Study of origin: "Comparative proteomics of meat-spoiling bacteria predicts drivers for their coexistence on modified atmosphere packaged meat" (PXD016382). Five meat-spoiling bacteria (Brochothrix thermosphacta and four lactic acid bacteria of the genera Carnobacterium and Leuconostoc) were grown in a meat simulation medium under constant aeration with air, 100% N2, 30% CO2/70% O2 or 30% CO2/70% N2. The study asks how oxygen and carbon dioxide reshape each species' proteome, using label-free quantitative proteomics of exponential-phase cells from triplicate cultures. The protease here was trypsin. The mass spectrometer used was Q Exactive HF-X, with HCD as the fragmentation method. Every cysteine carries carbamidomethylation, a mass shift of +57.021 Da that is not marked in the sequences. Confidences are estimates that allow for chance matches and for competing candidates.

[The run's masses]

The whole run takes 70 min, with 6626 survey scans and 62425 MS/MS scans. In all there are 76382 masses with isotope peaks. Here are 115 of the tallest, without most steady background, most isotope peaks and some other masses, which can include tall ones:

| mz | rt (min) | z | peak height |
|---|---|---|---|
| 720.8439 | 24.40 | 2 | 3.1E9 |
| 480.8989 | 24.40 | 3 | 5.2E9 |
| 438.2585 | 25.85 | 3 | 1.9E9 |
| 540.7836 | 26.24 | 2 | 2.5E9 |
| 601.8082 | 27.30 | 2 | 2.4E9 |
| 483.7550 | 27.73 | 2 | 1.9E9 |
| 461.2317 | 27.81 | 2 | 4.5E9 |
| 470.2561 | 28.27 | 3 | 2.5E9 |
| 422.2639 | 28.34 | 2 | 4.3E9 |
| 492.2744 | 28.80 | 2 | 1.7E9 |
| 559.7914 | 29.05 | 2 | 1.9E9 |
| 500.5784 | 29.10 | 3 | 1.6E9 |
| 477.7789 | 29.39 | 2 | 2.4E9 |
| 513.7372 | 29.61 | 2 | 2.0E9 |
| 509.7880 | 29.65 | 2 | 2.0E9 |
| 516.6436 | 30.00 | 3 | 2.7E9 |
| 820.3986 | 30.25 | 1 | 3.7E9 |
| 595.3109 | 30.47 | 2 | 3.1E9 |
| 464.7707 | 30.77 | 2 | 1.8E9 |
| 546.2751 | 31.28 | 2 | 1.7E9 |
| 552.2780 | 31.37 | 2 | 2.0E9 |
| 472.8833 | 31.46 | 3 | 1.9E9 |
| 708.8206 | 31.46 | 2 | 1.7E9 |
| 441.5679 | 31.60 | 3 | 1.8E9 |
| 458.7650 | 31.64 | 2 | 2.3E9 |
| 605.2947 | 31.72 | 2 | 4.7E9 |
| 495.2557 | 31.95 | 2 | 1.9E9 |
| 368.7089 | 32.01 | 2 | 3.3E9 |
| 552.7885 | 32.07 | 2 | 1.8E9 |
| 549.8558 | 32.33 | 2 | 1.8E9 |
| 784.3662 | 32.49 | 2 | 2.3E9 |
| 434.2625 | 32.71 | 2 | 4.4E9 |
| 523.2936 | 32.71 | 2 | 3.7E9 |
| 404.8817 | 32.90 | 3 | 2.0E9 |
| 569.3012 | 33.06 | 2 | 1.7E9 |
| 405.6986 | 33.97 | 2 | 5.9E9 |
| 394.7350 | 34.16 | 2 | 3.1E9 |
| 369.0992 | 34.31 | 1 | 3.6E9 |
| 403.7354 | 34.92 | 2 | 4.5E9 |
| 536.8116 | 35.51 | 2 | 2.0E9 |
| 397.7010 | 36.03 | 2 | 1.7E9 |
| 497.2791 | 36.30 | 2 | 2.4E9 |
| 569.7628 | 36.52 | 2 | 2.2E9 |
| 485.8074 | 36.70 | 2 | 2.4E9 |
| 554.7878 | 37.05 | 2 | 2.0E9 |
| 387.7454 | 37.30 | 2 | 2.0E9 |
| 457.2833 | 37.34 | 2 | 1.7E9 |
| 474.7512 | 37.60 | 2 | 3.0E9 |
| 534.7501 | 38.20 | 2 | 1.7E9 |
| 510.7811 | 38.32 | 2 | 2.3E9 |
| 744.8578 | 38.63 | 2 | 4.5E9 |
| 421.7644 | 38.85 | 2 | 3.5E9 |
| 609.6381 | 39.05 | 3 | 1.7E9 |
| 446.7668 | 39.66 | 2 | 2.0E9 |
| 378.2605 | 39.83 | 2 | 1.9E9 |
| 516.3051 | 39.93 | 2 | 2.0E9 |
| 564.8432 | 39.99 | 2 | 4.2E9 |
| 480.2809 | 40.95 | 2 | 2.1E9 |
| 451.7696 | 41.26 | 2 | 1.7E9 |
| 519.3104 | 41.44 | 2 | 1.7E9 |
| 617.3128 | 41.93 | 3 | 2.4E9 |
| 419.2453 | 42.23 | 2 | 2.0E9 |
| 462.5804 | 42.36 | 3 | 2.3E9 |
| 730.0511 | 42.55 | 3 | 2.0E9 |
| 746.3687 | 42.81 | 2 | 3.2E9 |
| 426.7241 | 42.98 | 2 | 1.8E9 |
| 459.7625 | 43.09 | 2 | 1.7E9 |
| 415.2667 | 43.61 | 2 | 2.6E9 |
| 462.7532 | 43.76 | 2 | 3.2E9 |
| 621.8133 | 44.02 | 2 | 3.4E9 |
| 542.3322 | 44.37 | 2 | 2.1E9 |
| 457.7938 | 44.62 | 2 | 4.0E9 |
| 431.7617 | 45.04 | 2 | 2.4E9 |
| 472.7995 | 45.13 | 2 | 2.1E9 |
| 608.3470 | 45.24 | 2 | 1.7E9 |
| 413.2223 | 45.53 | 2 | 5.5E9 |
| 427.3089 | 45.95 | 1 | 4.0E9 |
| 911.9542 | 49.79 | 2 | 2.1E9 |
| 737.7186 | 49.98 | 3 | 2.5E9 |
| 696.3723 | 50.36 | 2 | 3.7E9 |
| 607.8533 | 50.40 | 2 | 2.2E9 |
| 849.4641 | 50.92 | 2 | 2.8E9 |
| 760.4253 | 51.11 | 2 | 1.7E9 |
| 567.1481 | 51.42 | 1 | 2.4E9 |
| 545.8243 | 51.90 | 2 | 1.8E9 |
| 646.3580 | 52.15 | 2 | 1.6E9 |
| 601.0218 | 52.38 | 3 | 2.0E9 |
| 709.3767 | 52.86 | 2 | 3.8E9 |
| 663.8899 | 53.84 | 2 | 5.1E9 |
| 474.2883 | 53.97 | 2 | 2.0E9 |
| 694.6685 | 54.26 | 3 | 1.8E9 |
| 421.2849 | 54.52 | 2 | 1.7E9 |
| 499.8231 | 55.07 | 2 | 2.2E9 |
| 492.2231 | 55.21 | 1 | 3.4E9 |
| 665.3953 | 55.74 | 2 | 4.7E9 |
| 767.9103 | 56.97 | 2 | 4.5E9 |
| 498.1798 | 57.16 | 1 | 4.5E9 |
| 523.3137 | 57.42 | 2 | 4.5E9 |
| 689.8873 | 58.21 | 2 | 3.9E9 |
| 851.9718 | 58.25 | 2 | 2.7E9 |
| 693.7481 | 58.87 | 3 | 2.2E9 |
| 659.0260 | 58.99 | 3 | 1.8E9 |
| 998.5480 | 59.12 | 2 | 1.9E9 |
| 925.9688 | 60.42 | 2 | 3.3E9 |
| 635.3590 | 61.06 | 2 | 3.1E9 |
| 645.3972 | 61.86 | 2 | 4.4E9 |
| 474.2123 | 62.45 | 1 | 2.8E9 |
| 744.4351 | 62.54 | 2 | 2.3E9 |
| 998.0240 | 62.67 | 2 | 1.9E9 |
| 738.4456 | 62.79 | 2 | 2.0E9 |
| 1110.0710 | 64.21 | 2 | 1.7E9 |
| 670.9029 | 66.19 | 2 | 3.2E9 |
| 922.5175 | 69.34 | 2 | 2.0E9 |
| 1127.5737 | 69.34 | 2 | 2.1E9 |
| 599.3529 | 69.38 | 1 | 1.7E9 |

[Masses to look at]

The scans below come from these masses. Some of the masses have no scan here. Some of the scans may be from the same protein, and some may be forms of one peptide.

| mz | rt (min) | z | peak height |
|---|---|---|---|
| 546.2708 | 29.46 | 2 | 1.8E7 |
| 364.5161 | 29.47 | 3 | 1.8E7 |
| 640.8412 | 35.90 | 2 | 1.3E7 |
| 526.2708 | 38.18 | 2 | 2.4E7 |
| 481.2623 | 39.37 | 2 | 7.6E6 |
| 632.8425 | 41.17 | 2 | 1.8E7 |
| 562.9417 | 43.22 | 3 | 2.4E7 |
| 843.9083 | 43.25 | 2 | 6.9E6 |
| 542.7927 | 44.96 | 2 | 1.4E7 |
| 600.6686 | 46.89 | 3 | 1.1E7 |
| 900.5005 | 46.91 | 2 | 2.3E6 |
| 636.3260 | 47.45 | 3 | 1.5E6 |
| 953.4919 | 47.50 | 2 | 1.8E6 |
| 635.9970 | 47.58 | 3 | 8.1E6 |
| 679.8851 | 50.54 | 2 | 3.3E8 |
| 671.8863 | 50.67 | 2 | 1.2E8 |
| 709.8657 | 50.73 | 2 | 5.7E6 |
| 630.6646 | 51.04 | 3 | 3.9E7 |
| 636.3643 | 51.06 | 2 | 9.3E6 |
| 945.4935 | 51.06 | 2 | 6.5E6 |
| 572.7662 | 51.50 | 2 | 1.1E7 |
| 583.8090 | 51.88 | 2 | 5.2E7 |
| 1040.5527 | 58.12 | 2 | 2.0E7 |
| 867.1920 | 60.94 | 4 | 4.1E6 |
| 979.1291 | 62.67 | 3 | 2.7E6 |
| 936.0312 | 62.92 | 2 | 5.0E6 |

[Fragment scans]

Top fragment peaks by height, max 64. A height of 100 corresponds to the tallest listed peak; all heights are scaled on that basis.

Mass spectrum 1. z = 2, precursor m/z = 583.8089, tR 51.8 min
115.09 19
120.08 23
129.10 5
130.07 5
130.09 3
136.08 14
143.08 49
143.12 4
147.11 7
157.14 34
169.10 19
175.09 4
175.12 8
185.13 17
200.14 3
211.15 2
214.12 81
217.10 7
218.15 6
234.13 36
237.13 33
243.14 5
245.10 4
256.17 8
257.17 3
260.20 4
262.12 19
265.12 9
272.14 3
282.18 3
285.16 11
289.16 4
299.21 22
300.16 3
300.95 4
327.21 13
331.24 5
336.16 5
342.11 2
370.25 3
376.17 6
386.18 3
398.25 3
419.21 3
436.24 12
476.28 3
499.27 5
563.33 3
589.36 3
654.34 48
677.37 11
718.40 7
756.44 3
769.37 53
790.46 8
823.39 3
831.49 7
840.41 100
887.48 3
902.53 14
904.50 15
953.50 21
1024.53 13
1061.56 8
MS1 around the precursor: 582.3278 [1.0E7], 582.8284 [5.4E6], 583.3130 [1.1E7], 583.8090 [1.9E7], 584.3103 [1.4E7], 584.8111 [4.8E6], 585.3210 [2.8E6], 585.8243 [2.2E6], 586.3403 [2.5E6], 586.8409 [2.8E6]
Best candidate: AAAIADAFFNR
Confidence in the match: 99%
Also possible: none
From: Glycoside hydrolase family 1 protein (RAK27_00820, A0AAW9JNN0)
Explained peaks:
ion	m/z
y1	175.12
y2	289.16
y3	436.24
y5	654.34
y6	769.37
y7	840.41
y8	953.50
y9	1024.53
b2	143.08
b3	214.12
b4	327.21
b5	398.25
y2-NH3	272.14
y3-NH3	419.21
y7-NH3	823.39
a2	115.09
a4	299.21
a5	370.25
int(AI-CO)	157.14
int(AI)	185.13
int(FN-CO)	234.13
int(AAI)	256.17
int(FN)	262.12
int(IAD)	300.16
imm(F)	120.08

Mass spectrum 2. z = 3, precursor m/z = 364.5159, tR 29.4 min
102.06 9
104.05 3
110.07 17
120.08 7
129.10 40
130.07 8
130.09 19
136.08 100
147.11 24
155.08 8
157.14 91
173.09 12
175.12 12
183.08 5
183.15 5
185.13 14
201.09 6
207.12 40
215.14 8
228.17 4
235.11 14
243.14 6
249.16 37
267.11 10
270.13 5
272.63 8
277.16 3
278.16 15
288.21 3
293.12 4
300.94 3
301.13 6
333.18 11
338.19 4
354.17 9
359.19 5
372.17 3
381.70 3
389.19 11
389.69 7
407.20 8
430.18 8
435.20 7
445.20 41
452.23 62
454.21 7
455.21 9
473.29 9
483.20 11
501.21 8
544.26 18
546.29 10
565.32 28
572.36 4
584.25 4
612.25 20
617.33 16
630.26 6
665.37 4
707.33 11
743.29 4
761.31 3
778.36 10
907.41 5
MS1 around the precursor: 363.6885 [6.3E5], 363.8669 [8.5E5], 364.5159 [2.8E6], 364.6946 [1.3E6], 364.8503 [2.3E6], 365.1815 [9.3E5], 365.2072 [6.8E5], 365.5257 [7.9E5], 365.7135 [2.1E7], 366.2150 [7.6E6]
Best candidate: AIEAYHEMK
Confidence in the match: 99%
Also possible: none
From: Glycoside hydrolase family 1 protein (RAK27_00820, A0AAW9JNN0)
Explained peaks:
ion	m/z
y1	147.11
y2	278.16
y3	407.20
y4	544.26
y4++	272.63
y5	707.33
y5++	354.17
y6	778.36
y6++	389.69
y7	907.41
y7++	454.21
b2	185.13
y1-H2O	129.10
y1-NH3	130.09
y3-H2O	389.19
y7-H2O++	445.20
a2	157.14
int(EA-CO)	173.09
int(EA-H2O)	183.08
int(EA)	201.09
int(AY-CO)	207.12
int(IE-CO)	215.14
int(AY)	235.11
int(IE)	243.14
int(HE)	267.11
int(YH)	301.13
int(AYH)	372.17
int(YHE)	430.18
int(EAYH)	501.21
imm(E)	102.06
imm(M)	104.05
imm(H)	110.07
imm(Y)	136.08

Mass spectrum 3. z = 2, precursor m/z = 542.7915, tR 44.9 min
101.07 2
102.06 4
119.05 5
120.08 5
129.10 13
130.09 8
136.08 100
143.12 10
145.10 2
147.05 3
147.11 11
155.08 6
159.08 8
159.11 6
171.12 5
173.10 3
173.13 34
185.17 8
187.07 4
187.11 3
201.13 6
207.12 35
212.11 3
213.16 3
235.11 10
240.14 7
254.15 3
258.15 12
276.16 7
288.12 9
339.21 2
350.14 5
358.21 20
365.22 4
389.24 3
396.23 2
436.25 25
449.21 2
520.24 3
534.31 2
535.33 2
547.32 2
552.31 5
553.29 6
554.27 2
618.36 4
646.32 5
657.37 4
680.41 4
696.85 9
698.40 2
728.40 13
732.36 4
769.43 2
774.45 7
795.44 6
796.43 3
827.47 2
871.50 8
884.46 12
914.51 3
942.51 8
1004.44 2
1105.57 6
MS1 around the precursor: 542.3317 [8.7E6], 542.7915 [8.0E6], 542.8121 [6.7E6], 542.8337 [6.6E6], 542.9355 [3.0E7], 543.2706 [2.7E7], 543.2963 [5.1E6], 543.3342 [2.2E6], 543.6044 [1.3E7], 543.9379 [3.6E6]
Best candidate: TVDAYVAFAK
Confidence in the match: 90%
Also possible: none
From: Glycoside hydrolase family 1 protein (RAK27_00820, A0AAW9JNN0)
Explained peaks:
ion	m/z
y1	147.11
y3	365.22
y5	535.33
y6	698.40
y7	769.43
y8	884.46
b2	201.13
y1-H2O	129.10
y1-NH3	130.09
a2	173.13
int(DAY)	350.14
int(VDAY)	449.21
imm(F)	120.08
imm(Y)	136.08
Probable second peptide in the scan: YATGEYFDKYIEK (3+, m/z 542.94): b2 235.11, y2 276.16, y3 389.24, y4 552.31, y5 680.41, y6 795.44, y7 942.51, y8 1105.57

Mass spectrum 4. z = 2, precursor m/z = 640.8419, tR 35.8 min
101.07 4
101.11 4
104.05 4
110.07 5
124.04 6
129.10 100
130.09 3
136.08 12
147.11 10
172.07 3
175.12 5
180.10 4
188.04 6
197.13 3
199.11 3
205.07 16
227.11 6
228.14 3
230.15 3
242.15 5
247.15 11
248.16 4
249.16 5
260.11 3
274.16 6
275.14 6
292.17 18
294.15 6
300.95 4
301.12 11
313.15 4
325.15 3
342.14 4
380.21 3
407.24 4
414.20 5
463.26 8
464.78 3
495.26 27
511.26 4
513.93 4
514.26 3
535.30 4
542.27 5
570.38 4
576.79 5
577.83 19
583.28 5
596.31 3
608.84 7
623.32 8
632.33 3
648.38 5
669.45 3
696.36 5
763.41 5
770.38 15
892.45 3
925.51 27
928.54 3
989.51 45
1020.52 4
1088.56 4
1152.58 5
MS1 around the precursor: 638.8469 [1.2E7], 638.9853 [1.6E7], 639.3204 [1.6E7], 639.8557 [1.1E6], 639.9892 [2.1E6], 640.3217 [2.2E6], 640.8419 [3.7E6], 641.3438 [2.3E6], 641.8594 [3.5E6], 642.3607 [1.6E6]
Best candidate: KYPEDIQLM[Oxidation]K
Confidence in the match: 99%
Also possible: none
From: Glycoside hydrolase family 1 protein (RAK27_00820, A0AAW9JNN0)
Explained peaks:
ion	m/z
y1	147.11
y2	294.15
y3	407.24
y4	535.30
y5	648.38
y6	763.41
y7	892.45
y8	989.51
y8++	495.26
y9	1152.58
y9++	576.79
b2	292.17
y1-H2O	129.10
y1-NH3	130.09
y2-CH4SO	230.15
y8-CH4SO	925.51
y8-CH4SO++	463.26
b2-H2O	274.16
b2-NH3	275.14
a1	101.11
precursor-CH4SO++	608.84
precursor-NH3++	632.33
int(PED)	342.14
int(PEDIQ)	583.28
int(PEDIQL)	696.36
imm(Q)	101.07
imm(M)	104.05
imm(Y)	136.08

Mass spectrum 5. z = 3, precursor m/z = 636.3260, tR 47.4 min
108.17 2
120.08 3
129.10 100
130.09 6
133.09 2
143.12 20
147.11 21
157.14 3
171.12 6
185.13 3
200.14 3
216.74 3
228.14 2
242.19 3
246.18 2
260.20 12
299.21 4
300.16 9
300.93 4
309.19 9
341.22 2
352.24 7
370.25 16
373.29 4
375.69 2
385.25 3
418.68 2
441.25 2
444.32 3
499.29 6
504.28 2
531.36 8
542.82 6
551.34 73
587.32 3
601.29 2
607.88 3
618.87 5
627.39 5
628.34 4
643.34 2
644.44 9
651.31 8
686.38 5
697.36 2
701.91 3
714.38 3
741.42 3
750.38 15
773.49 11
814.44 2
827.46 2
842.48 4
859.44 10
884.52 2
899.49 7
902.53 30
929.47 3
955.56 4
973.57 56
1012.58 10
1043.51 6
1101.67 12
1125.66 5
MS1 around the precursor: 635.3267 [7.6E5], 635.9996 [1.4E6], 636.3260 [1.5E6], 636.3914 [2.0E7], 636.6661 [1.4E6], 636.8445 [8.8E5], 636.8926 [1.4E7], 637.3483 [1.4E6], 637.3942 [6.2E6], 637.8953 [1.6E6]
Best candidate: GDTAKIEVDNIVM[Oxidation]EEVK with an M+1 precursor
Confidence in the match: 80%
Also possible: GDTAKIEVDN[Deamidated]IVM[Oxidation]EEVK (confidence 5%)
The 1 Da shift has two readings: isotope or deamidation.
From: Extracellular electron transfer flavoprotein PplA (pplA, A0AAW9K6Z1)
Explained peaks for the leading candidate:
ion	m/z
y1	147.11
y2	246.18
y4	504.28
y5	651.31
y6	750.38
y6++	375.69
b8	814.44
b9	929.47
b10	1043.51
b12++	628.34
y1-H2O	129.10
y1-NH3	130.09
y5-CH4SO	587.32
y6-CH4SO	686.38
b7-H2O	697.36

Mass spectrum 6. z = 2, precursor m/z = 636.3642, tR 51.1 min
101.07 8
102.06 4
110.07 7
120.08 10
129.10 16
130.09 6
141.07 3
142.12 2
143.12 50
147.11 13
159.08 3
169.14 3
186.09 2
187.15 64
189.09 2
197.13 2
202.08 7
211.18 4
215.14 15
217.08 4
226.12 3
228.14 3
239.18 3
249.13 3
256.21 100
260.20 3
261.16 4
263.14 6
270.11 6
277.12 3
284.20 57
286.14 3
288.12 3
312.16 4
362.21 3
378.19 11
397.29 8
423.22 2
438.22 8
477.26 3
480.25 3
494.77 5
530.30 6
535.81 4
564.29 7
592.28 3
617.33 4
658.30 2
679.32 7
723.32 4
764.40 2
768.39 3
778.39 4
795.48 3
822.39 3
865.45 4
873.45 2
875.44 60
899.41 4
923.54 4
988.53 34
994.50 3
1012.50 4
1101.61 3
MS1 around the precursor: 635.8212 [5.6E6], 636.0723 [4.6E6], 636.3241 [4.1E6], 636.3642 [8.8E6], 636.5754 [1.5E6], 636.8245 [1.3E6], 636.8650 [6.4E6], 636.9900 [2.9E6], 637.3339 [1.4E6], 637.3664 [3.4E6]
Best candidate: not identified

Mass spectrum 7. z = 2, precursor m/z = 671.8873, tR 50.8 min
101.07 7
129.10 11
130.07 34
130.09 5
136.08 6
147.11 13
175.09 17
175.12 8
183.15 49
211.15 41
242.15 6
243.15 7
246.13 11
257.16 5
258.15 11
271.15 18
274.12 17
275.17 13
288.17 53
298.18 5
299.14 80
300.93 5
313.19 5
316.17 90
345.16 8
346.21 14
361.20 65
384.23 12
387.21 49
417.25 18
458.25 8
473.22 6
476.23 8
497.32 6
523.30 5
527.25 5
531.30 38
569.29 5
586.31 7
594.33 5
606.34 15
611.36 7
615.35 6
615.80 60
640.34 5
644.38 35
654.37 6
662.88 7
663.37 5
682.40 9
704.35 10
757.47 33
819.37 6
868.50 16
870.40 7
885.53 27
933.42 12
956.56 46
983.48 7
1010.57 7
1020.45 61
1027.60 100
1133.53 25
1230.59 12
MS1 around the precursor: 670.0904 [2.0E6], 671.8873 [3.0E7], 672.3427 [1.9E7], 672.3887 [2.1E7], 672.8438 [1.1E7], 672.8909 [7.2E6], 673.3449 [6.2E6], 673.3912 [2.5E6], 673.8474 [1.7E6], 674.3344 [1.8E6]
Best candidate: LW[Oxidation]AAQLINAAQK
Confidence in the match: 90%
Also possible: none
From: Extracellular electron transfer flavoprotein PplA (pplA, A0AAW9K6Z1)
Explained peaks:
ion	m/z
y1	147.11
y2	275.17
y3	346.21
y4	417.25
y5	531.30
y6	644.38
y7	757.47
y8	885.53
y9	956.56
y10	1027.60
y11++	615.35
b2	316.17
b3	387.21
b4	458.25
b5	586.31
y1-H2O	129.10
y1-NH3	130.09
y2-H2O	257.16
y2-NH3	258.15
y8-NH3	868.50
y10-NH3	1010.57
a2	288.17
precursor-H2O++	662.88
precursor-NH3++	663.37
int(QL)	242.15
int(W[Oxidation]A-CO)	246.13
int(AAQ)	271.15
int(W[Oxidation]A)	274.12
int(AQL)	313.19
int(W[Oxidation]AA)	345.16
int(AAQL)	384.23
int(W[Oxidation]AAQ)	473.22
imm(Q)	101.07

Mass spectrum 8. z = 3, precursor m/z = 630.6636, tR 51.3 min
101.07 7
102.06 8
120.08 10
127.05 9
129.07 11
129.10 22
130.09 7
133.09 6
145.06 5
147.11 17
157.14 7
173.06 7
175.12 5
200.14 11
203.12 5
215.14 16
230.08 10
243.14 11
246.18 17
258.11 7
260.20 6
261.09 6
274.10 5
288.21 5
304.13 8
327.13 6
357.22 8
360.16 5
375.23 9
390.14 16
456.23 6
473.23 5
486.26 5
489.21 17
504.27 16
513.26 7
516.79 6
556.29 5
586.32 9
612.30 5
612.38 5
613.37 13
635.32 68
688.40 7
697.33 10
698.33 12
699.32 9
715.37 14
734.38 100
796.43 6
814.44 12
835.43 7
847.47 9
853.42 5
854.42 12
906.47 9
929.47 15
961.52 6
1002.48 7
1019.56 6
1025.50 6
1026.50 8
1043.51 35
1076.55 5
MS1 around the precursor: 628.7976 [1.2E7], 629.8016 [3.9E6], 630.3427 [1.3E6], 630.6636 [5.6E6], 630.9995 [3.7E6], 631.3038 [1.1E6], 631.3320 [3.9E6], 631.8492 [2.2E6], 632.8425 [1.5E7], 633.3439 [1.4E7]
Best candidate: GDTAKIEVDNIVMEEVK
Confidence in the match: 99%
Also possible: none
From: Extracellular electron transfer flavoprotein PplA (pplA, A0AAW9K6Z1)
Explained peaks:
ion	m/z
y1	147.11
y2	246.18
y3	375.23
y4	504.27
y5	635.32
y6	734.38
y7	847.47
y8	961.52
y9	1076.55
b2	173.06
b3	274.10
b6	586.32
b7	715.37
b8	814.44
b9	929.47
b10	1043.51
y1-H2O	129.10
y1-NH3	130.09
y3-H2O	357.22
y4-H2O	486.26
b4-H2O	327.13
b8-H2O	796.43
b9-H2O++	456.23
b10-H2O	1025.50
b10-NH3	1026.50
b10-H2O++	513.26
a2	145.06
int(AK)	200.14
int(IE-CO)	215.14
int(DN)	230.08
int(IE)	243.14
int(ME)	261.09
int(VME)	360.16
int(MEE)	390.14
int(VMEE)	489.21
imm(E)	102.06

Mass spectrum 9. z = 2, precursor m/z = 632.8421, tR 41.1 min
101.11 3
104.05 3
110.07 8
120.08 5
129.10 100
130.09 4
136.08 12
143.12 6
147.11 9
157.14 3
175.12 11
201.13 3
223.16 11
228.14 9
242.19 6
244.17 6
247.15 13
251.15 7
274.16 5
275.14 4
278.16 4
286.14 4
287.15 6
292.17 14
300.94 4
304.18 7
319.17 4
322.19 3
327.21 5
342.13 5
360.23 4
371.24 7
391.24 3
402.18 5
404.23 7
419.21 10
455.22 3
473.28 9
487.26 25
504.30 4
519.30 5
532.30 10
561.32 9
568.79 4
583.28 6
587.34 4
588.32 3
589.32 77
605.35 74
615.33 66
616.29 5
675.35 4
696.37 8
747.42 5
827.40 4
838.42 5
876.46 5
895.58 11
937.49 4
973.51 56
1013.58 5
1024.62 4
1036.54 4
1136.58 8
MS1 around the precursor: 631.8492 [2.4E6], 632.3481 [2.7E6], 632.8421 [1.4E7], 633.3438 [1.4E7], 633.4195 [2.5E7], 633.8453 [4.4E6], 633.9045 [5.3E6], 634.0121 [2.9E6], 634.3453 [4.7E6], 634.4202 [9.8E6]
Relative to scan 4, the neutral mass is about 16.00 Da lighter. Shared peaks include scan 4's b2 and y1. Moved by the same mass: scan 4's y2 to 278.16, y3 to 391.24, y4 to 519.30, y6 to 747.42, y7 to 876.46.
Best candidate: KYPEDIQLMK
Confidence in the match: 99%
Also possible: none
From: Glycoside hydrolase family 1 protein (RAK27_00820, A0AAW9JNN0)
Explained peaks:
ion	m/z
y1	147.11
y2	278.16
y3	391.24
y4	519.30
y6	747.42
y7	876.46
y8	973.51
y8++	487.26
y9	1136.58
y9++	568.79
b2	292.17
y1-H2O	129.10
y1-NH3	130.09
b2-H2O	274.16
b2-NH3	275.14
a1	101.11
int(PED)	342.13
int(PEDI)	455.22
int(PEDIQ)	583.28
int(PEDIQL)	696.37
imm(M)	104.05
imm(Y)	136.08

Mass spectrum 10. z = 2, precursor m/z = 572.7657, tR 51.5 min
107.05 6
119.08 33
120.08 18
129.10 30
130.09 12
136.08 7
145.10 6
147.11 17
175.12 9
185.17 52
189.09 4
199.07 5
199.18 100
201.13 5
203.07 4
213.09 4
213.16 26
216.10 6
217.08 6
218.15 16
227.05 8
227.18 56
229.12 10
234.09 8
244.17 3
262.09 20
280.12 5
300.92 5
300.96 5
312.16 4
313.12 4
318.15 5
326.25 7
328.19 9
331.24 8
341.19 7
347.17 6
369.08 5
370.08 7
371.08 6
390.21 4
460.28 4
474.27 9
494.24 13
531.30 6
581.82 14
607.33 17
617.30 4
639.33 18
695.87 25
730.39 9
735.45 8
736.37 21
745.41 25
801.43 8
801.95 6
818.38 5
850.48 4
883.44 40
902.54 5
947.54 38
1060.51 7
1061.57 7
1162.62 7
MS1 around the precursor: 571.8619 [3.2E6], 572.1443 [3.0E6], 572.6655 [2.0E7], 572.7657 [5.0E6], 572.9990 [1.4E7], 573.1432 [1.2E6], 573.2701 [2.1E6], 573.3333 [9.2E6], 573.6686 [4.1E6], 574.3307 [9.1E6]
Best candidate: TCFELFGDR
Confidence in the match: 99%
Also possible: none
From: Glycoside hydrolase family 1 protein (RAK27_00820, A0AAW9JNN0)
Explained peaks:
ion	m/z
y1	175.12
y3	347.17
y4	494.24
y6	736.37
y7	883.44
b2	262.09
a2	234.09
imm(F)	120.08
Probable second peptide in the scan: ILVIDTNPDKFELAK (3+, m/z 572.67): y1 147.11, y2 218.15, b2 227.18, b3 326.25, y3 331.24, y4 460.28, y6 735.45, y7 850.48, y8 947.54, y9 1061.57, y10 1162.62

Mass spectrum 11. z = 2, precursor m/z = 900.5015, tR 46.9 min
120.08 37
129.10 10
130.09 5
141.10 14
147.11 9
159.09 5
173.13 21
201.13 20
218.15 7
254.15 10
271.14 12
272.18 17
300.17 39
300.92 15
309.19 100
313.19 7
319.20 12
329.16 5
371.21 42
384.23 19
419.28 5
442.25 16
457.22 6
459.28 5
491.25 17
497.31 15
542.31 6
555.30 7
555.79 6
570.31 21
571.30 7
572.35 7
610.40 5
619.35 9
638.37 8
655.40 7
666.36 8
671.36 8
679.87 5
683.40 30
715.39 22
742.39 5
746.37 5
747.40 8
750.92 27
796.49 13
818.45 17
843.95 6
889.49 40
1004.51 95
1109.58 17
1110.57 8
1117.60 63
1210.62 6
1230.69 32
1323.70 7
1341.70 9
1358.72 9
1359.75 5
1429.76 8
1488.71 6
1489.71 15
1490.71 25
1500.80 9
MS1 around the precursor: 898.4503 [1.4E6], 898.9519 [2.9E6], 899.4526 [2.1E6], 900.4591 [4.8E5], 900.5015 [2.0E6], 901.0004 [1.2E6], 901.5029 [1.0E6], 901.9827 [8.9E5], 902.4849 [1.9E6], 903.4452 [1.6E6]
Best candidate: LWAAQLIN[Deamidated]AAQKGDTAK
Confidence in the match: 99%
Also possible: none
From: Extracellular electron transfer flavoprotein PplA (pplA, A0AAW9K6Z1)
Explained peaks:
ion	m/z
y1	147.11
y2	218.15
y3	319.20
y5	491.25
y6	619.35
y7	747.40
y8	818.45
y9	889.49
y10	1004.51
y11	1117.60
y12	1230.69
y13++	679.87
y14++	715.39
y15++	750.92
y16++	843.95
b2	300.17
b3	371.21
b4	442.25
b5	570.31
b6	683.40
b7	796.49
y1-H2O	129.10
y1-NH3	130.09
y2-NH3	201.13
y13-NH3	1341.70
y13-NH3++	671.36
b6-NH3	666.36
a2	272.18
a6	655.40
int(AAQ)	271.14
int(AQL)	313.19
int(WAA)	329.16
int(AAQL)	384.23
imm(W)	159.09

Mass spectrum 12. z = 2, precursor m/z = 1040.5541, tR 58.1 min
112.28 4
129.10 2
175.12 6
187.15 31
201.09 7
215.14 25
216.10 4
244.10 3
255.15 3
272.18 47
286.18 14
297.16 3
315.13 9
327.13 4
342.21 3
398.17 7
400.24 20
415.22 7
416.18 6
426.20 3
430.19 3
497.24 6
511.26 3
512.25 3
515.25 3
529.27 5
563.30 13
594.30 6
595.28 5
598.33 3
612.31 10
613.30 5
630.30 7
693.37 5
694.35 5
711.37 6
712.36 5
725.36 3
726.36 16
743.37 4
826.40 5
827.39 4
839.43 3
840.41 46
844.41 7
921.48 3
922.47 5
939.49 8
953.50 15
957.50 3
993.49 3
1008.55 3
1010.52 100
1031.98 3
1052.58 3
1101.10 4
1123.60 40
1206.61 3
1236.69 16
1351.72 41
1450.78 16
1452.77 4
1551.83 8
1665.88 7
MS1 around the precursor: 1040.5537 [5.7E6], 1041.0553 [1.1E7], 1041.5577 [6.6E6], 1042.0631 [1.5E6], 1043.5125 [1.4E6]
Best candidate: TIAENTVDLLGINYYQPR
Confidence in the match: 99%
Also possible: none
From: Glycoside hydrolase family 1 protein (RAK27_00820, A0AAW9JNN0)
Explained peaks:
ion	m/z
y1	175.12
y2	272.18
y3	400.24
y4	563.30
y5	726.36
y6	840.41
y7	953.50
y8	1010.52
y9	1123.60
y10	1236.69
y11	1351.72
y12	1450.78
y13	1551.83
y14	1665.88
b2	215.14
b3	286.18
b4	415.22
b5	529.27
b8	844.41
b9	957.50
y2-NH3	255.15
y8-NH3	993.49
b5-H2O	511.26
b6-H2O	612.31
b6-NH3	613.30
b7-H2O	711.37
b7-NH3	712.36
b8-H2O	826.40
b8-NH3	827.39
b9-H2O	939.49
b10-H2O	1052.58
a2	187.15
int(AE)	201.09
int(NT)	216.10
int(EN)	244.10
int(AEN)	315.13
int(AENT)	416.18

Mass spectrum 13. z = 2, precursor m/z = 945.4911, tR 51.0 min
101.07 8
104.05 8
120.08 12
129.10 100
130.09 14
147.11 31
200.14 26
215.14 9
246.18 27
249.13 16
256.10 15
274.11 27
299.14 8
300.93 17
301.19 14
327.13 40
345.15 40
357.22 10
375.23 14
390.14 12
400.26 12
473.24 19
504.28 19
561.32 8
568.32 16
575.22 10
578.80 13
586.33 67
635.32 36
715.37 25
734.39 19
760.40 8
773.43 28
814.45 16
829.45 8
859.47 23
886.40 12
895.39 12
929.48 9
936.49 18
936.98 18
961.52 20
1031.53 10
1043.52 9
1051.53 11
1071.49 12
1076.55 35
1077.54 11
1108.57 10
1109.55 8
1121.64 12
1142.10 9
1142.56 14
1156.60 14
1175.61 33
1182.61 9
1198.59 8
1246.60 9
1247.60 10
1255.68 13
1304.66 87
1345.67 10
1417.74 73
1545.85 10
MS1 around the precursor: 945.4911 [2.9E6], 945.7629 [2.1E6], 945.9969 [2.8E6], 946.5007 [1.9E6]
The same neutral mass as scan 8, at another charge and at about the same time. The peaks in common include scan 8's y1, y2, y3, y4, y5, y6, y8 and y9.
Best candidate: GDTAKIEVDNIVMEEVK
Confidence in the match: 99%
Also possible: none
From: Extracellular electron transfer flavoprotein PplA (pplA, A0AAW9K6Z1)
Explained peaks:
ion	m/z
y1	147.11
y2	246.18
y3	375.23
y4	504.28
y5	635.32
y6	734.39
y8	961.52
y9	1076.55
y10	1175.61
y11	1304.66
y12	1417.74
y13	1545.85
y13++	773.43
y15++	859.47
b3	274.11
b4	345.15
b5	473.24
b6	586.33
b7	715.37
b8	814.45
b10	1043.52
b11	1156.60
b11++	578.80
b12	1255.68
y1-H2O	129.10
y1-NH3	130.09
y3-H2O	357.22
b3-H2O	256.10
b4-H2O	327.13
b6-H2O	568.32
precursor-H2O++	936.49
precursor-NH3++	936.98
int(AK)	200.14
int(TAK)	301.19
int(MEE)	390.14
imm(M)	104.05

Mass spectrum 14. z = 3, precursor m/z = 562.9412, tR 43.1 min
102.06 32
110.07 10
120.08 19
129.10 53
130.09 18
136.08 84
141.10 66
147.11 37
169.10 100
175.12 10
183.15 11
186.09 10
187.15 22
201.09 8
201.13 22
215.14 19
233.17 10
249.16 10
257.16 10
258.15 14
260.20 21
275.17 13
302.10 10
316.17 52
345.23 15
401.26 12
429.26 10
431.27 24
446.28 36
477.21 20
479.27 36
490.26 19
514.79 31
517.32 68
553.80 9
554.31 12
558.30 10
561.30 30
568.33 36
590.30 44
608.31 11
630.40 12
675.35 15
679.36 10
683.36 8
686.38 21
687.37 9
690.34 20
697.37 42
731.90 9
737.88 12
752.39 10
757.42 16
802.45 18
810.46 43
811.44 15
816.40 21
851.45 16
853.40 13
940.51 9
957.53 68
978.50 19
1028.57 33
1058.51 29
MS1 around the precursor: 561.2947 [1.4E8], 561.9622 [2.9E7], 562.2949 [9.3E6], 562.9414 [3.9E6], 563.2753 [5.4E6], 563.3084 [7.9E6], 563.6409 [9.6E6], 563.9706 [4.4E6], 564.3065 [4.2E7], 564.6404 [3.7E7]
Best candidate: EIDHLPEYEADDLK
Confidence in the match: 99%
Also possible: none
From: Glycoside hydrolase family 1 protein (RAK27_00820, A0AAW9JNN0)
Explained peaks:
ion	m/z
y1	147.11
y2	260.20
y4	490.26
y5	561.30
y6	690.34
y7	853.40
b5	608.31
y1-H2O	129.10
y1-NH3	130.09
b4-H2O	477.21
b5-H2O	590.30
b7-H2O	816.40
a1	102.06
a2	215.14
int(ADD)	302.10
int(IDHL)	479.27
imm(H)	110.07
imm(Y)	136.08
Probable second peptide in the scan: KVSELEAEGDIATGIR (3+, m/z 563.31): y1 175.12, y3 345.23, y4 446.28, y5 517.32, y6 630.40, b6 686.38, b7 757.42, y8 802.45, b10 1058.51

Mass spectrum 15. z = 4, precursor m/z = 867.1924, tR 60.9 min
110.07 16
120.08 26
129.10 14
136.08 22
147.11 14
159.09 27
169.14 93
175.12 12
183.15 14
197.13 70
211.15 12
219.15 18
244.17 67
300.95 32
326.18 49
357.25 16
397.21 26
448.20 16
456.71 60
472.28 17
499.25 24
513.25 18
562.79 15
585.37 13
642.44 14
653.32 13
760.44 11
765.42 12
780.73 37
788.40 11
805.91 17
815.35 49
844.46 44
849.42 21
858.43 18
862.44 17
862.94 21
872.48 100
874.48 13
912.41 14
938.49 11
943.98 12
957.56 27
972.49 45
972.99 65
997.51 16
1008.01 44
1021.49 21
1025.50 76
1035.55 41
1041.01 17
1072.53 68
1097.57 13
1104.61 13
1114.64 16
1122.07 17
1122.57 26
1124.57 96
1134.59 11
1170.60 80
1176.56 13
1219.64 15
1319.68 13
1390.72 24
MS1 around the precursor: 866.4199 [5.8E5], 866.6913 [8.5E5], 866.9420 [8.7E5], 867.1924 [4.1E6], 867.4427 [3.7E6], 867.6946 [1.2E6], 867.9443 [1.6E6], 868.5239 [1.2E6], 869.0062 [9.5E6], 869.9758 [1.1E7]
Best candidate: WFTHNEPIVPVEAGYLYQFHYPMEINLR with an M+2 precursor
Confidence in the match: 99%
Also possible: none
From: Glycoside hydrolase family 1 protein (RAK27_00820, A0AAW9JNN0)
Explained peaks:
ion	m/z
y1	175.12
y7	872.48
y8	1035.55
y10	1319.68
y12++	805.91
y13++	862.44
y14++	943.98
y15++	972.49
y16++	1008.01
y17++	1072.53
y18++	1122.07
y19++	1170.60
y19+++	780.73
b6	815.35
b7	912.41
b7++	456.71
b8	1025.50
b8++	513.25
b9	1124.57
b9++	562.79
b25+++	1021.49
b7-NH3++	448.20
a8	997.51
int(VP-CO)	169.14
int(PI-CO)	183.15
int(VP)	197.13
int(PI)	211.15
int(PVE)	326.18
int(PVEA)	397.21
imm(H)	110.07
imm(F)	120.08
imm(Y)	136.08
imm(W)	159.09
y13++ 13C	862.94
y15++ 13C	972.99
y18++ 13C	1122.57

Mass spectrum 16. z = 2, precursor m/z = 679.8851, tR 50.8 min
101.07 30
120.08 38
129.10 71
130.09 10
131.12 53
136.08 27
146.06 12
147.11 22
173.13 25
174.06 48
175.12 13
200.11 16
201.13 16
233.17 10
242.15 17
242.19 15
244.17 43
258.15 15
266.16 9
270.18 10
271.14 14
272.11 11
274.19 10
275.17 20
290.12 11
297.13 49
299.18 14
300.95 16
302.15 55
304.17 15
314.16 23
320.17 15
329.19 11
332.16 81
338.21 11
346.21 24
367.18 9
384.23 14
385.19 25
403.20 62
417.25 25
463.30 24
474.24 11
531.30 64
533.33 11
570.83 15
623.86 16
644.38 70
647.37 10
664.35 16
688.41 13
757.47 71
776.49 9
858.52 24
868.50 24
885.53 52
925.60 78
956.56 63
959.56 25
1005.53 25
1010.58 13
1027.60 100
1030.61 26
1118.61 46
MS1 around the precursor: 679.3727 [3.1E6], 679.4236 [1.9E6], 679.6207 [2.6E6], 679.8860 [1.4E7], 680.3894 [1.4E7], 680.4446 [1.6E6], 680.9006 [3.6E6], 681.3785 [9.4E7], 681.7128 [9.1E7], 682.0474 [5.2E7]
Against scan 7, this peptide measures about 16.00 Da heavier. Recurring here: that scan's y3, y4, y5, y6, y7, y8, y9 and y10. Shifted by that mass: scan 7's b2 to 332.16, b3 to 403.20, b4 to 474.24.
Best candidate: LW[Dioxidation]AAQLINAAQK
Confidence in the match: 90%
Also possible: none
From: Extracellular electron transfer flavoprotein PplA (pplA, A0AAW9K6Z1)
Explained peaks:
ion	m/z
y1	147.11
y2	275.17
y3	346.21
y4	417.25
y5	531.30
y6	644.38
y7	757.47
y8	885.53
y9	956.56
y10	1027.60
b2	332.16
b3	403.20
b4	474.24
y1-H2O	129.10
y1-NH3	130.09
y2-NH3	258.15
y3-NH3	329.19
y8-NH3	868.50
y10-NH3	1010.58
b2-H2O	314.16
b3-H2O	385.19
a2	304.17
int(AQ)	200.11
int(QL)	242.15
int(AAQ)	271.14
int(W[Dioxidation]A)	290.12
int(INA)	299.18
int(AAQL)	384.23
imm(Q)	101.07

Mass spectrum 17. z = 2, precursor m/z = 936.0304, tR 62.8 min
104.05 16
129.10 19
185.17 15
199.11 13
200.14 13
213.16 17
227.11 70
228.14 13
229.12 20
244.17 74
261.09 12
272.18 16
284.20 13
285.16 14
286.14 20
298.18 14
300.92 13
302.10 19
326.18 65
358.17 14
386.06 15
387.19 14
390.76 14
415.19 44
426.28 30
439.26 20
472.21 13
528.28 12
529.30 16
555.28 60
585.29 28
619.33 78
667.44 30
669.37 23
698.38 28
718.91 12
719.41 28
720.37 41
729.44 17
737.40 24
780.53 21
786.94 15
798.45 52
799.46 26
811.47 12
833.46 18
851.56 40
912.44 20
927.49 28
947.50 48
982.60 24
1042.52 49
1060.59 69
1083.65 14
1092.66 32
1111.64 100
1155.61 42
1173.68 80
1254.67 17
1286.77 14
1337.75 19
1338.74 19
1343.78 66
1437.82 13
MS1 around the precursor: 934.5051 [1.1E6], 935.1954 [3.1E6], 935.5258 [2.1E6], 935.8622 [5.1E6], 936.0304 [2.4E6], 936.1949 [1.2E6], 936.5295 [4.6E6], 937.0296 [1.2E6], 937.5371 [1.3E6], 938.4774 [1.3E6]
Best candidate: LDGEIGIILNLTPSYPR
Confidence in the match: 99%
Also possible: none
From: Glycoside hydrolase family 1 protein (RAK27_00820, A0AAW9JNN0)
Explained peaks:
ion	m/z
y2	272.18
y5	619.33
y6	720.37
y7	833.46
y8	947.50
y9	1060.59
y10	1173.68
y11	1286.77
y12	1343.78
b2	229.12
b3	286.14
b4	415.19
b5	528.28
b6	585.29
b7	698.38
b8	811.47
a4	387.19
int(IGI)	284.20
int(DGE)	302.10
Probable second peptide in the scan: RVAIAGVLAMEPEVLVLDEPTAGLDPK (3+, m/z 935.20): y2 244.17, y5 529.30, b7 667.44, y8 798.45, b9 851.56, y9 927.49, b10 982.60, y10 1042.52, b11 1111.64, y11 1155.61, y12 1254.67, b13 1337.75

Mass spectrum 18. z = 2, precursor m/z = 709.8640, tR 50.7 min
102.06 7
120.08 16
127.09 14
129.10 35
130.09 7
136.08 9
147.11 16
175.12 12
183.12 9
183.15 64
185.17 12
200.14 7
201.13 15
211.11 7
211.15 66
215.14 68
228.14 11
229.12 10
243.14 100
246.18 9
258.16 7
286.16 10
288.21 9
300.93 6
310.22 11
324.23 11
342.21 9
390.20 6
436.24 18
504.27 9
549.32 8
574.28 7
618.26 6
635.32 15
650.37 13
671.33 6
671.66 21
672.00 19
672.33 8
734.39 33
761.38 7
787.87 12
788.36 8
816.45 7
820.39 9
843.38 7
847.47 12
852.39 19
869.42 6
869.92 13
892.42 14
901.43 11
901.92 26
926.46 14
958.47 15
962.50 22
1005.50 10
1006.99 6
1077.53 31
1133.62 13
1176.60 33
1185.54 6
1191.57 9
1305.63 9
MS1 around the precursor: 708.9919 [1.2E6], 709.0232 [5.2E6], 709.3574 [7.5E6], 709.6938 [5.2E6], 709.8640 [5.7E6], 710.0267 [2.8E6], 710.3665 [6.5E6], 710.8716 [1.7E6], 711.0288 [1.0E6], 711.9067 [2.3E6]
Compared with scan 13, the neutral mass is about 471.25 Da lighter. Recurring here: that scan's y1, y2, y4, y5 and y6.
Best candidate: IEVDN[Deamidated]IVMEEVK
Confidence in the match: 99%
Also possible: none
From: Extracellular electron transfer flavoprotein PplA (pplA, A0AAW9K6Z1)
Explained peaks:
ion	m/z
y1	147.11
y2	246.18
y4	504.27
y5	635.32
y6	734.39
y7	847.47
y8	962.50
y9	1077.53
y10	1176.60
y11	1305.63
b2	243.14
b3	342.21
y1-H2O	129.10
y1-NH3	130.09
a2	215.14
imm(E)	102.06

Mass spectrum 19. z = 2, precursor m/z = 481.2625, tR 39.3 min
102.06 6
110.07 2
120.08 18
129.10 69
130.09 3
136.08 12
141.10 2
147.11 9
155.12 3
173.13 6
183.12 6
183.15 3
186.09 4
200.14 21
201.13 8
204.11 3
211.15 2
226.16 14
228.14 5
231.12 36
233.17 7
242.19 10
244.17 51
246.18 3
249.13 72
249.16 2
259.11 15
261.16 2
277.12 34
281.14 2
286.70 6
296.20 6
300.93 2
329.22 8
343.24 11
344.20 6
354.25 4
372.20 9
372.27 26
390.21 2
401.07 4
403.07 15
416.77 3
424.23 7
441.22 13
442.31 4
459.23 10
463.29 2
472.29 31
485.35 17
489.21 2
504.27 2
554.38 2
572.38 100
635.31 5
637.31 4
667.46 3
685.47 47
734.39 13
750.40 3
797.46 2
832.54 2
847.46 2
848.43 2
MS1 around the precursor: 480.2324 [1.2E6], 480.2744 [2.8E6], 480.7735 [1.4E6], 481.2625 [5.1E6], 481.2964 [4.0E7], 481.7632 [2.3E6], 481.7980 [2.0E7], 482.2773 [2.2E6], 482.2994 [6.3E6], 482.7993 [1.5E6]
Relative to scan 13, this peptide measures about 928.46 Da lighter. Recurring here: scan 13's y1, y2, y4, y5 and y6. Shifted by that mass: scan 13's b11 to 228.14 (b2 here).
Best candidate: NIVMEEVK
Confidence in the match: 90%
Also possible: none
From: Extracellular electron transfer flavoprotein PplA (pplA, A0AAW9K6Z1)
Explained peaks:
ion	m/z
y1	147.11
y2	246.18
y4	504.27
y5	635.31
y6	734.39
y7++	424.23
b2	228.14
y1-H2O	129.10
y1-NH3	130.09
b4-NH3	441.22
a2	200.14
imm(E)	102.06

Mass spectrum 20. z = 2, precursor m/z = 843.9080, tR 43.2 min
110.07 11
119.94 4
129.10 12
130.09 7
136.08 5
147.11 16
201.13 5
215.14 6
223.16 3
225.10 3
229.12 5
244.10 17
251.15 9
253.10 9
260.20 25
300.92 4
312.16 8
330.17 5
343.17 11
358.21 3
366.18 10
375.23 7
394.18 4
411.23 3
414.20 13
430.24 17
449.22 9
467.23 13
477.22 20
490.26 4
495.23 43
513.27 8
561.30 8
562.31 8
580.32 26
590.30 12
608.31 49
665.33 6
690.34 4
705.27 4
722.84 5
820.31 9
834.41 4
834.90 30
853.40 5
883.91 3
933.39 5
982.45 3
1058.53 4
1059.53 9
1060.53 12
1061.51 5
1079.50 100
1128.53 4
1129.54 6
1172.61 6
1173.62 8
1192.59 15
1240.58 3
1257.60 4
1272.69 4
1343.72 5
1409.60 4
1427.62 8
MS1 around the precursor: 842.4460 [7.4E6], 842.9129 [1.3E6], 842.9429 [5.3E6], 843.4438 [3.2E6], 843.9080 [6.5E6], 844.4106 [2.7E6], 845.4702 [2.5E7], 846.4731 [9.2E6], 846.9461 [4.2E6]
Same neutral mass as scan 14, in a different charge state and at about the same time. Shared peaks include that scan's b5, y1, y2, y4, y5, y6 and y7.
Best candidate: EIDHLPEYEADDLK
Confidence in the match: 99%
Also possible: none
From: Glycoside hydrolase family 1 protein (RAK27_00820, A0AAW9JNN0)
Explained peaks:
ion	m/z
y1	147.11
y2	260.20
y3	375.23
y4	490.26
y5	561.30
y6	690.34
y7	853.40
y8	982.45
y9	1079.50
y10	1192.59
y11++	665.33
y12++	722.84
b4	495.23
b5	608.31
b7	834.41
b12	1427.62
y1-H2O	129.10
y1-NH3	130.09
b4-H2O	477.22
b5-H2O	590.30
b12-H2O	1409.60
a2	215.14
a3	330.17
a4	467.23
a5	580.32
precursor-H2O++	834.90
int(ID-CO)	201.13
int(HL-CO)	223.16
int(DH-CO)	225.10
int(ID)	229.12
int(HL)	251.15
int(DH)	253.10
int(IDH)	366.18
imm(H)	110.07
imm(Y)	136.08

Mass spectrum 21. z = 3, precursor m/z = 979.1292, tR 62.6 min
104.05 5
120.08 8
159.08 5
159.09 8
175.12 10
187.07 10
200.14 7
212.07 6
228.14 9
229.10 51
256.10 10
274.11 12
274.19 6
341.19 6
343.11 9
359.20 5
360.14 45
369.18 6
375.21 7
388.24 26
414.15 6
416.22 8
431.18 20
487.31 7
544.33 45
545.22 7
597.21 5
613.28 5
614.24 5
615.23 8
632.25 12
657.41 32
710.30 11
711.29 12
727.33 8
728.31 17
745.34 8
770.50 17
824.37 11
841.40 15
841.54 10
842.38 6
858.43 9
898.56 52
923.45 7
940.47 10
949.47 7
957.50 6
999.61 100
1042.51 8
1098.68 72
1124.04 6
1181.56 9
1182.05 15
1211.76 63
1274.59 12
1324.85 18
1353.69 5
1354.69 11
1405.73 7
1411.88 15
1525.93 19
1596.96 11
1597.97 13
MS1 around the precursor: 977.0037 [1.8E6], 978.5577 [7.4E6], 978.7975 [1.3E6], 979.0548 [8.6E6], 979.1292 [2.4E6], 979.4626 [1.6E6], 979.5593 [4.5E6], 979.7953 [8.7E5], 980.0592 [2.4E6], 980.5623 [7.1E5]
Best candidate: GESLWDYWYEAEPEKFFNQVGPDK with an M+1 precursor
Confidence in the match: 90%
Also possible: none
From: Glycoside hydrolase family 1 protein (RAK27_00820, A0AAW9JNN0)
Explained peaks:
ion	m/z
y3	359.20
y4	416.22
y12	1405.73
y16++	949.47
y17++	1042.51
y18++	1124.04
y20++	1274.59
b2	187.07
b3	274.11
y3-H2O	341.19
b3-H2O	256.10
b4-H2O	369.18
a2	159.08
imm(F)	120.08
imm(W)	159.09

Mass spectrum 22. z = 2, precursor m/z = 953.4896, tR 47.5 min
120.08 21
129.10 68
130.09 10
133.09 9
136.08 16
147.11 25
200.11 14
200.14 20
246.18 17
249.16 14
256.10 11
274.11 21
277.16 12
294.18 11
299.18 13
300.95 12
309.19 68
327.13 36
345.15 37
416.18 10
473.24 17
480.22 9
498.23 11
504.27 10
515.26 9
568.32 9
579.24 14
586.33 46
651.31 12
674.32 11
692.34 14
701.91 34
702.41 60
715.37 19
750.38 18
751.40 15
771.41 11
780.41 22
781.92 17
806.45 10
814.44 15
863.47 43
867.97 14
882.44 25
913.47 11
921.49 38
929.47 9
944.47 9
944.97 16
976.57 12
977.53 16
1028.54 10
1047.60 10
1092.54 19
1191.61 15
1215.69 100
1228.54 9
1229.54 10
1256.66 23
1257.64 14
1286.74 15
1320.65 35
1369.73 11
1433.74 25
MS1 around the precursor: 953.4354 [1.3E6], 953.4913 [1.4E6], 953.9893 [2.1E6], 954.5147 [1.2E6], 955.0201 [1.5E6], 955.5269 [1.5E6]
Against scan 8, the neutral mass is about 16.00 Da heavier. Shared peaks include scan 8's b3, b6, b7, b8, b9, y1, y2 and y4. Shifted by that mass: that scan's y5 to 651.31, y6 to 750.38, y7 to 863.47, y9 to 1092.54.
Best candidate: GDTAKIEVDNIVM[Oxidation]EEVK
Confidence in the match: 99%
Also possible: none
From: Extracellular electron transfer flavoprotein PplA (pplA, A0AAW9K6Z1)
Explained peaks:
ion	m/z
y1	147.11
y2	246.18
y4	504.27
y5	651.31
y6	750.38
y7	863.47
y9	1092.54
y10	1191.61
y11	1320.65
y12	1433.74
b3	274.11
b4	345.15
b5	473.24
b6	586.33
b7	715.37
b8	814.44
b9	929.47
y1-H2O	129.10
y1-NH3	130.09
y9-CH4SO	1028.54
y11-CH4SO	1256.66
y12-CH4SO	1369.73
b3-H2O	256.10
b4-H2O	327.13
b6-H2O	568.32
precursor-CH4SO++	921.49
precursor-NH3++	944.97
Probable second peptide in the scan: IYTDQAPAAIGPYSQAIK (2+, m/z 954.01): b2 277.16, b6 692.34, y7 806.45, y10 1047.60, y12 1215.69

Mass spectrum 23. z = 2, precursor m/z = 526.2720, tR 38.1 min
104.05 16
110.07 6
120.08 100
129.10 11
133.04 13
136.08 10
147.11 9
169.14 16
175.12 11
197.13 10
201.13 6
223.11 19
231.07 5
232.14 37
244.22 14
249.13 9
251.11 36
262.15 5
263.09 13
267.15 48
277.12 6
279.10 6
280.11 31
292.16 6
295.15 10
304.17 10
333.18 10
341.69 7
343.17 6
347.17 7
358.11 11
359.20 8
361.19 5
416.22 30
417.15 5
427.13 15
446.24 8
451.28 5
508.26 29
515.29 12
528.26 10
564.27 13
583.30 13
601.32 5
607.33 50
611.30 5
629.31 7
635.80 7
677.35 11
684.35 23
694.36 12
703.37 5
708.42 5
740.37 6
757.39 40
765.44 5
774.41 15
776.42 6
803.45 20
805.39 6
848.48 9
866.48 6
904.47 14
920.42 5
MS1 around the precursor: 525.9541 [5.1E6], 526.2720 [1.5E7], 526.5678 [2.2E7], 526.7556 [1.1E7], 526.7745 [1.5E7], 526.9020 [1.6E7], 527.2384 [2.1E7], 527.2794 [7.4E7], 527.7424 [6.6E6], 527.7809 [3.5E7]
Best candidate: FFNQVGPDK
Confidence in the match: 99%
Also possible: none
From: Glycoside hydrolase family 1 protein (RAK27_00820, A0AAW9JNN0)
Explained peaks:
ion	m/z
y1	147.11
y2	262.15
y3	359.20
y4	416.22
y5	515.29
y7	757.39
y8	904.47
b2	295.15
y1-H2O	129.10
y7-NH3	740.37
a2	267.15
imm(F)	120.08
Probable second peptide in the scan: CFDDENITHVDGR (3+, m/z 526.57): y1 175.12, y2 232.14, y3 347.17, y4 446.24, y5 583.30, y6 684.35

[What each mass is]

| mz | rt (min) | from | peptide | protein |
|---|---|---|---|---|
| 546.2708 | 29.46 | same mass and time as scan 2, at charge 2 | AIEAYHEMK | Glycoside hydrolase family 1 protein (A0AAW9JNN0) |
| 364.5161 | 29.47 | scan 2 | AIEAYHEMK | Glycoside hydrolase family 1 protein (A0AAW9JNN0) |
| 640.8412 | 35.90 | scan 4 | KYPEDIQLM[Oxidation]K | Glycoside hydrolase family 1 protein (A0AAW9JNN0) |
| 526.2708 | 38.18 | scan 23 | FFNQVGPDK | Glycoside hydrolase family 1 protein (A0AAW9JNN0) |
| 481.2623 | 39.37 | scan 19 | NIVMEEVK | pplA |
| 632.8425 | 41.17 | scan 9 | KYPEDIQLMK | Glycoside hydrolase family 1 protein (A0AAW9JNN0) |
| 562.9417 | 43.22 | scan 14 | EIDHLPEYEADDLK | Glycoside hydrolase family 1 protein (A0AAW9JNN0) |
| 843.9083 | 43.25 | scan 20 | EIDHLPEYEADDLK | Glycoside hydrolase family 1 protein (A0AAW9JNN0) |
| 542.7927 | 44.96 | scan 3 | TVDAYVAFAK | Glycoside hydrolase family 1 protein (A0AAW9JNN0) |
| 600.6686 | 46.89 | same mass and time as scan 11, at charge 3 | LWAAQLIN[Deamidated]AAQKGDTAK | pplA |
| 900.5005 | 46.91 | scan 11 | LWAAQLIN[Deamidated]AAQKGDTAK | pplA |
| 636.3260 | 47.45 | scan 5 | GDTAKIEVDNIVM[Oxidation]EEVK with an M+1 precursor (uncertain) | pplA |
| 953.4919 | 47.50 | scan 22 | GDTAKIEVDNIVM[Oxidation]EEVK | pplA |
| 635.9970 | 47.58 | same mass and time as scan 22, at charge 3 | GDTAKIEVDNIVM[Oxidation]EEVK | pplA |
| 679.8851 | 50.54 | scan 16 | LW[Dioxidation]AAQLINAAQK | pplA |
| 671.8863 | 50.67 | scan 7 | LW[Oxidation]AAQLINAAQK | pplA |
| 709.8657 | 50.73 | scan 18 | IEVDN[Deamidated]IVMEEVK | pplA |
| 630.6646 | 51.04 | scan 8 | GDTAKIEVDNIVMEEVK | pplA |
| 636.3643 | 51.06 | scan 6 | unknown | - |
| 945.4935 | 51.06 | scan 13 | GDTAKIEVDNIVMEEVK | pplA |
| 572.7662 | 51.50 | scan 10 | TCFELFGDR | Glycoside hydrolase family 1 protein (A0AAW9JNN0) |
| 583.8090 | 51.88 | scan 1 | AAAIADAFFNR | Glycoside hydrolase family 1 protein (A0AAW9JNN0) |
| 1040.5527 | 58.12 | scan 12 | TIAENTVDLLGINYYQPR | Glycoside hydrolase family 1 protein (A0AAW9JNN0) |
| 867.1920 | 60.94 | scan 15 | WFTHNEPIVPVEAGYLYQFHYPMEINLR with an M+2 precursor | Glycoside hydrolase family 1 protein (A0AAW9JNN0) |
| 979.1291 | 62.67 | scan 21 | GESLWDYWYEAEPEKFFNQVGPDK with an M+1 precursor | Glycoside hydrolase family 1 protein (A0AAW9JNN0) |
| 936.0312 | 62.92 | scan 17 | LDGEIGIILNLTPSYPR | Glycoside hydrolase family 1 protein (A0AAW9JNN0) |

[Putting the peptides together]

- Scans 1, 2, 3, 4, 9, 10, 12, 14, 15, 17, 20, 21 and 23: 11 peptides of Glycoside hydrolase family 1 protein (RAK27_00820, A0AAW9JNN0). These scans cover residues 31-54, 61-70, 140-158, 162-189, 205-230, 240-250 and 271-302 of its 465 residues.
- Scans 5, 7, 8, 11, 13, 16, 18, 19 and 22: 5 peptides of Extracellular electron transfer flavoprotein PplA (pplA, A0AAW9K6Z1). These scans cover residues 284-312 of its 312 residues.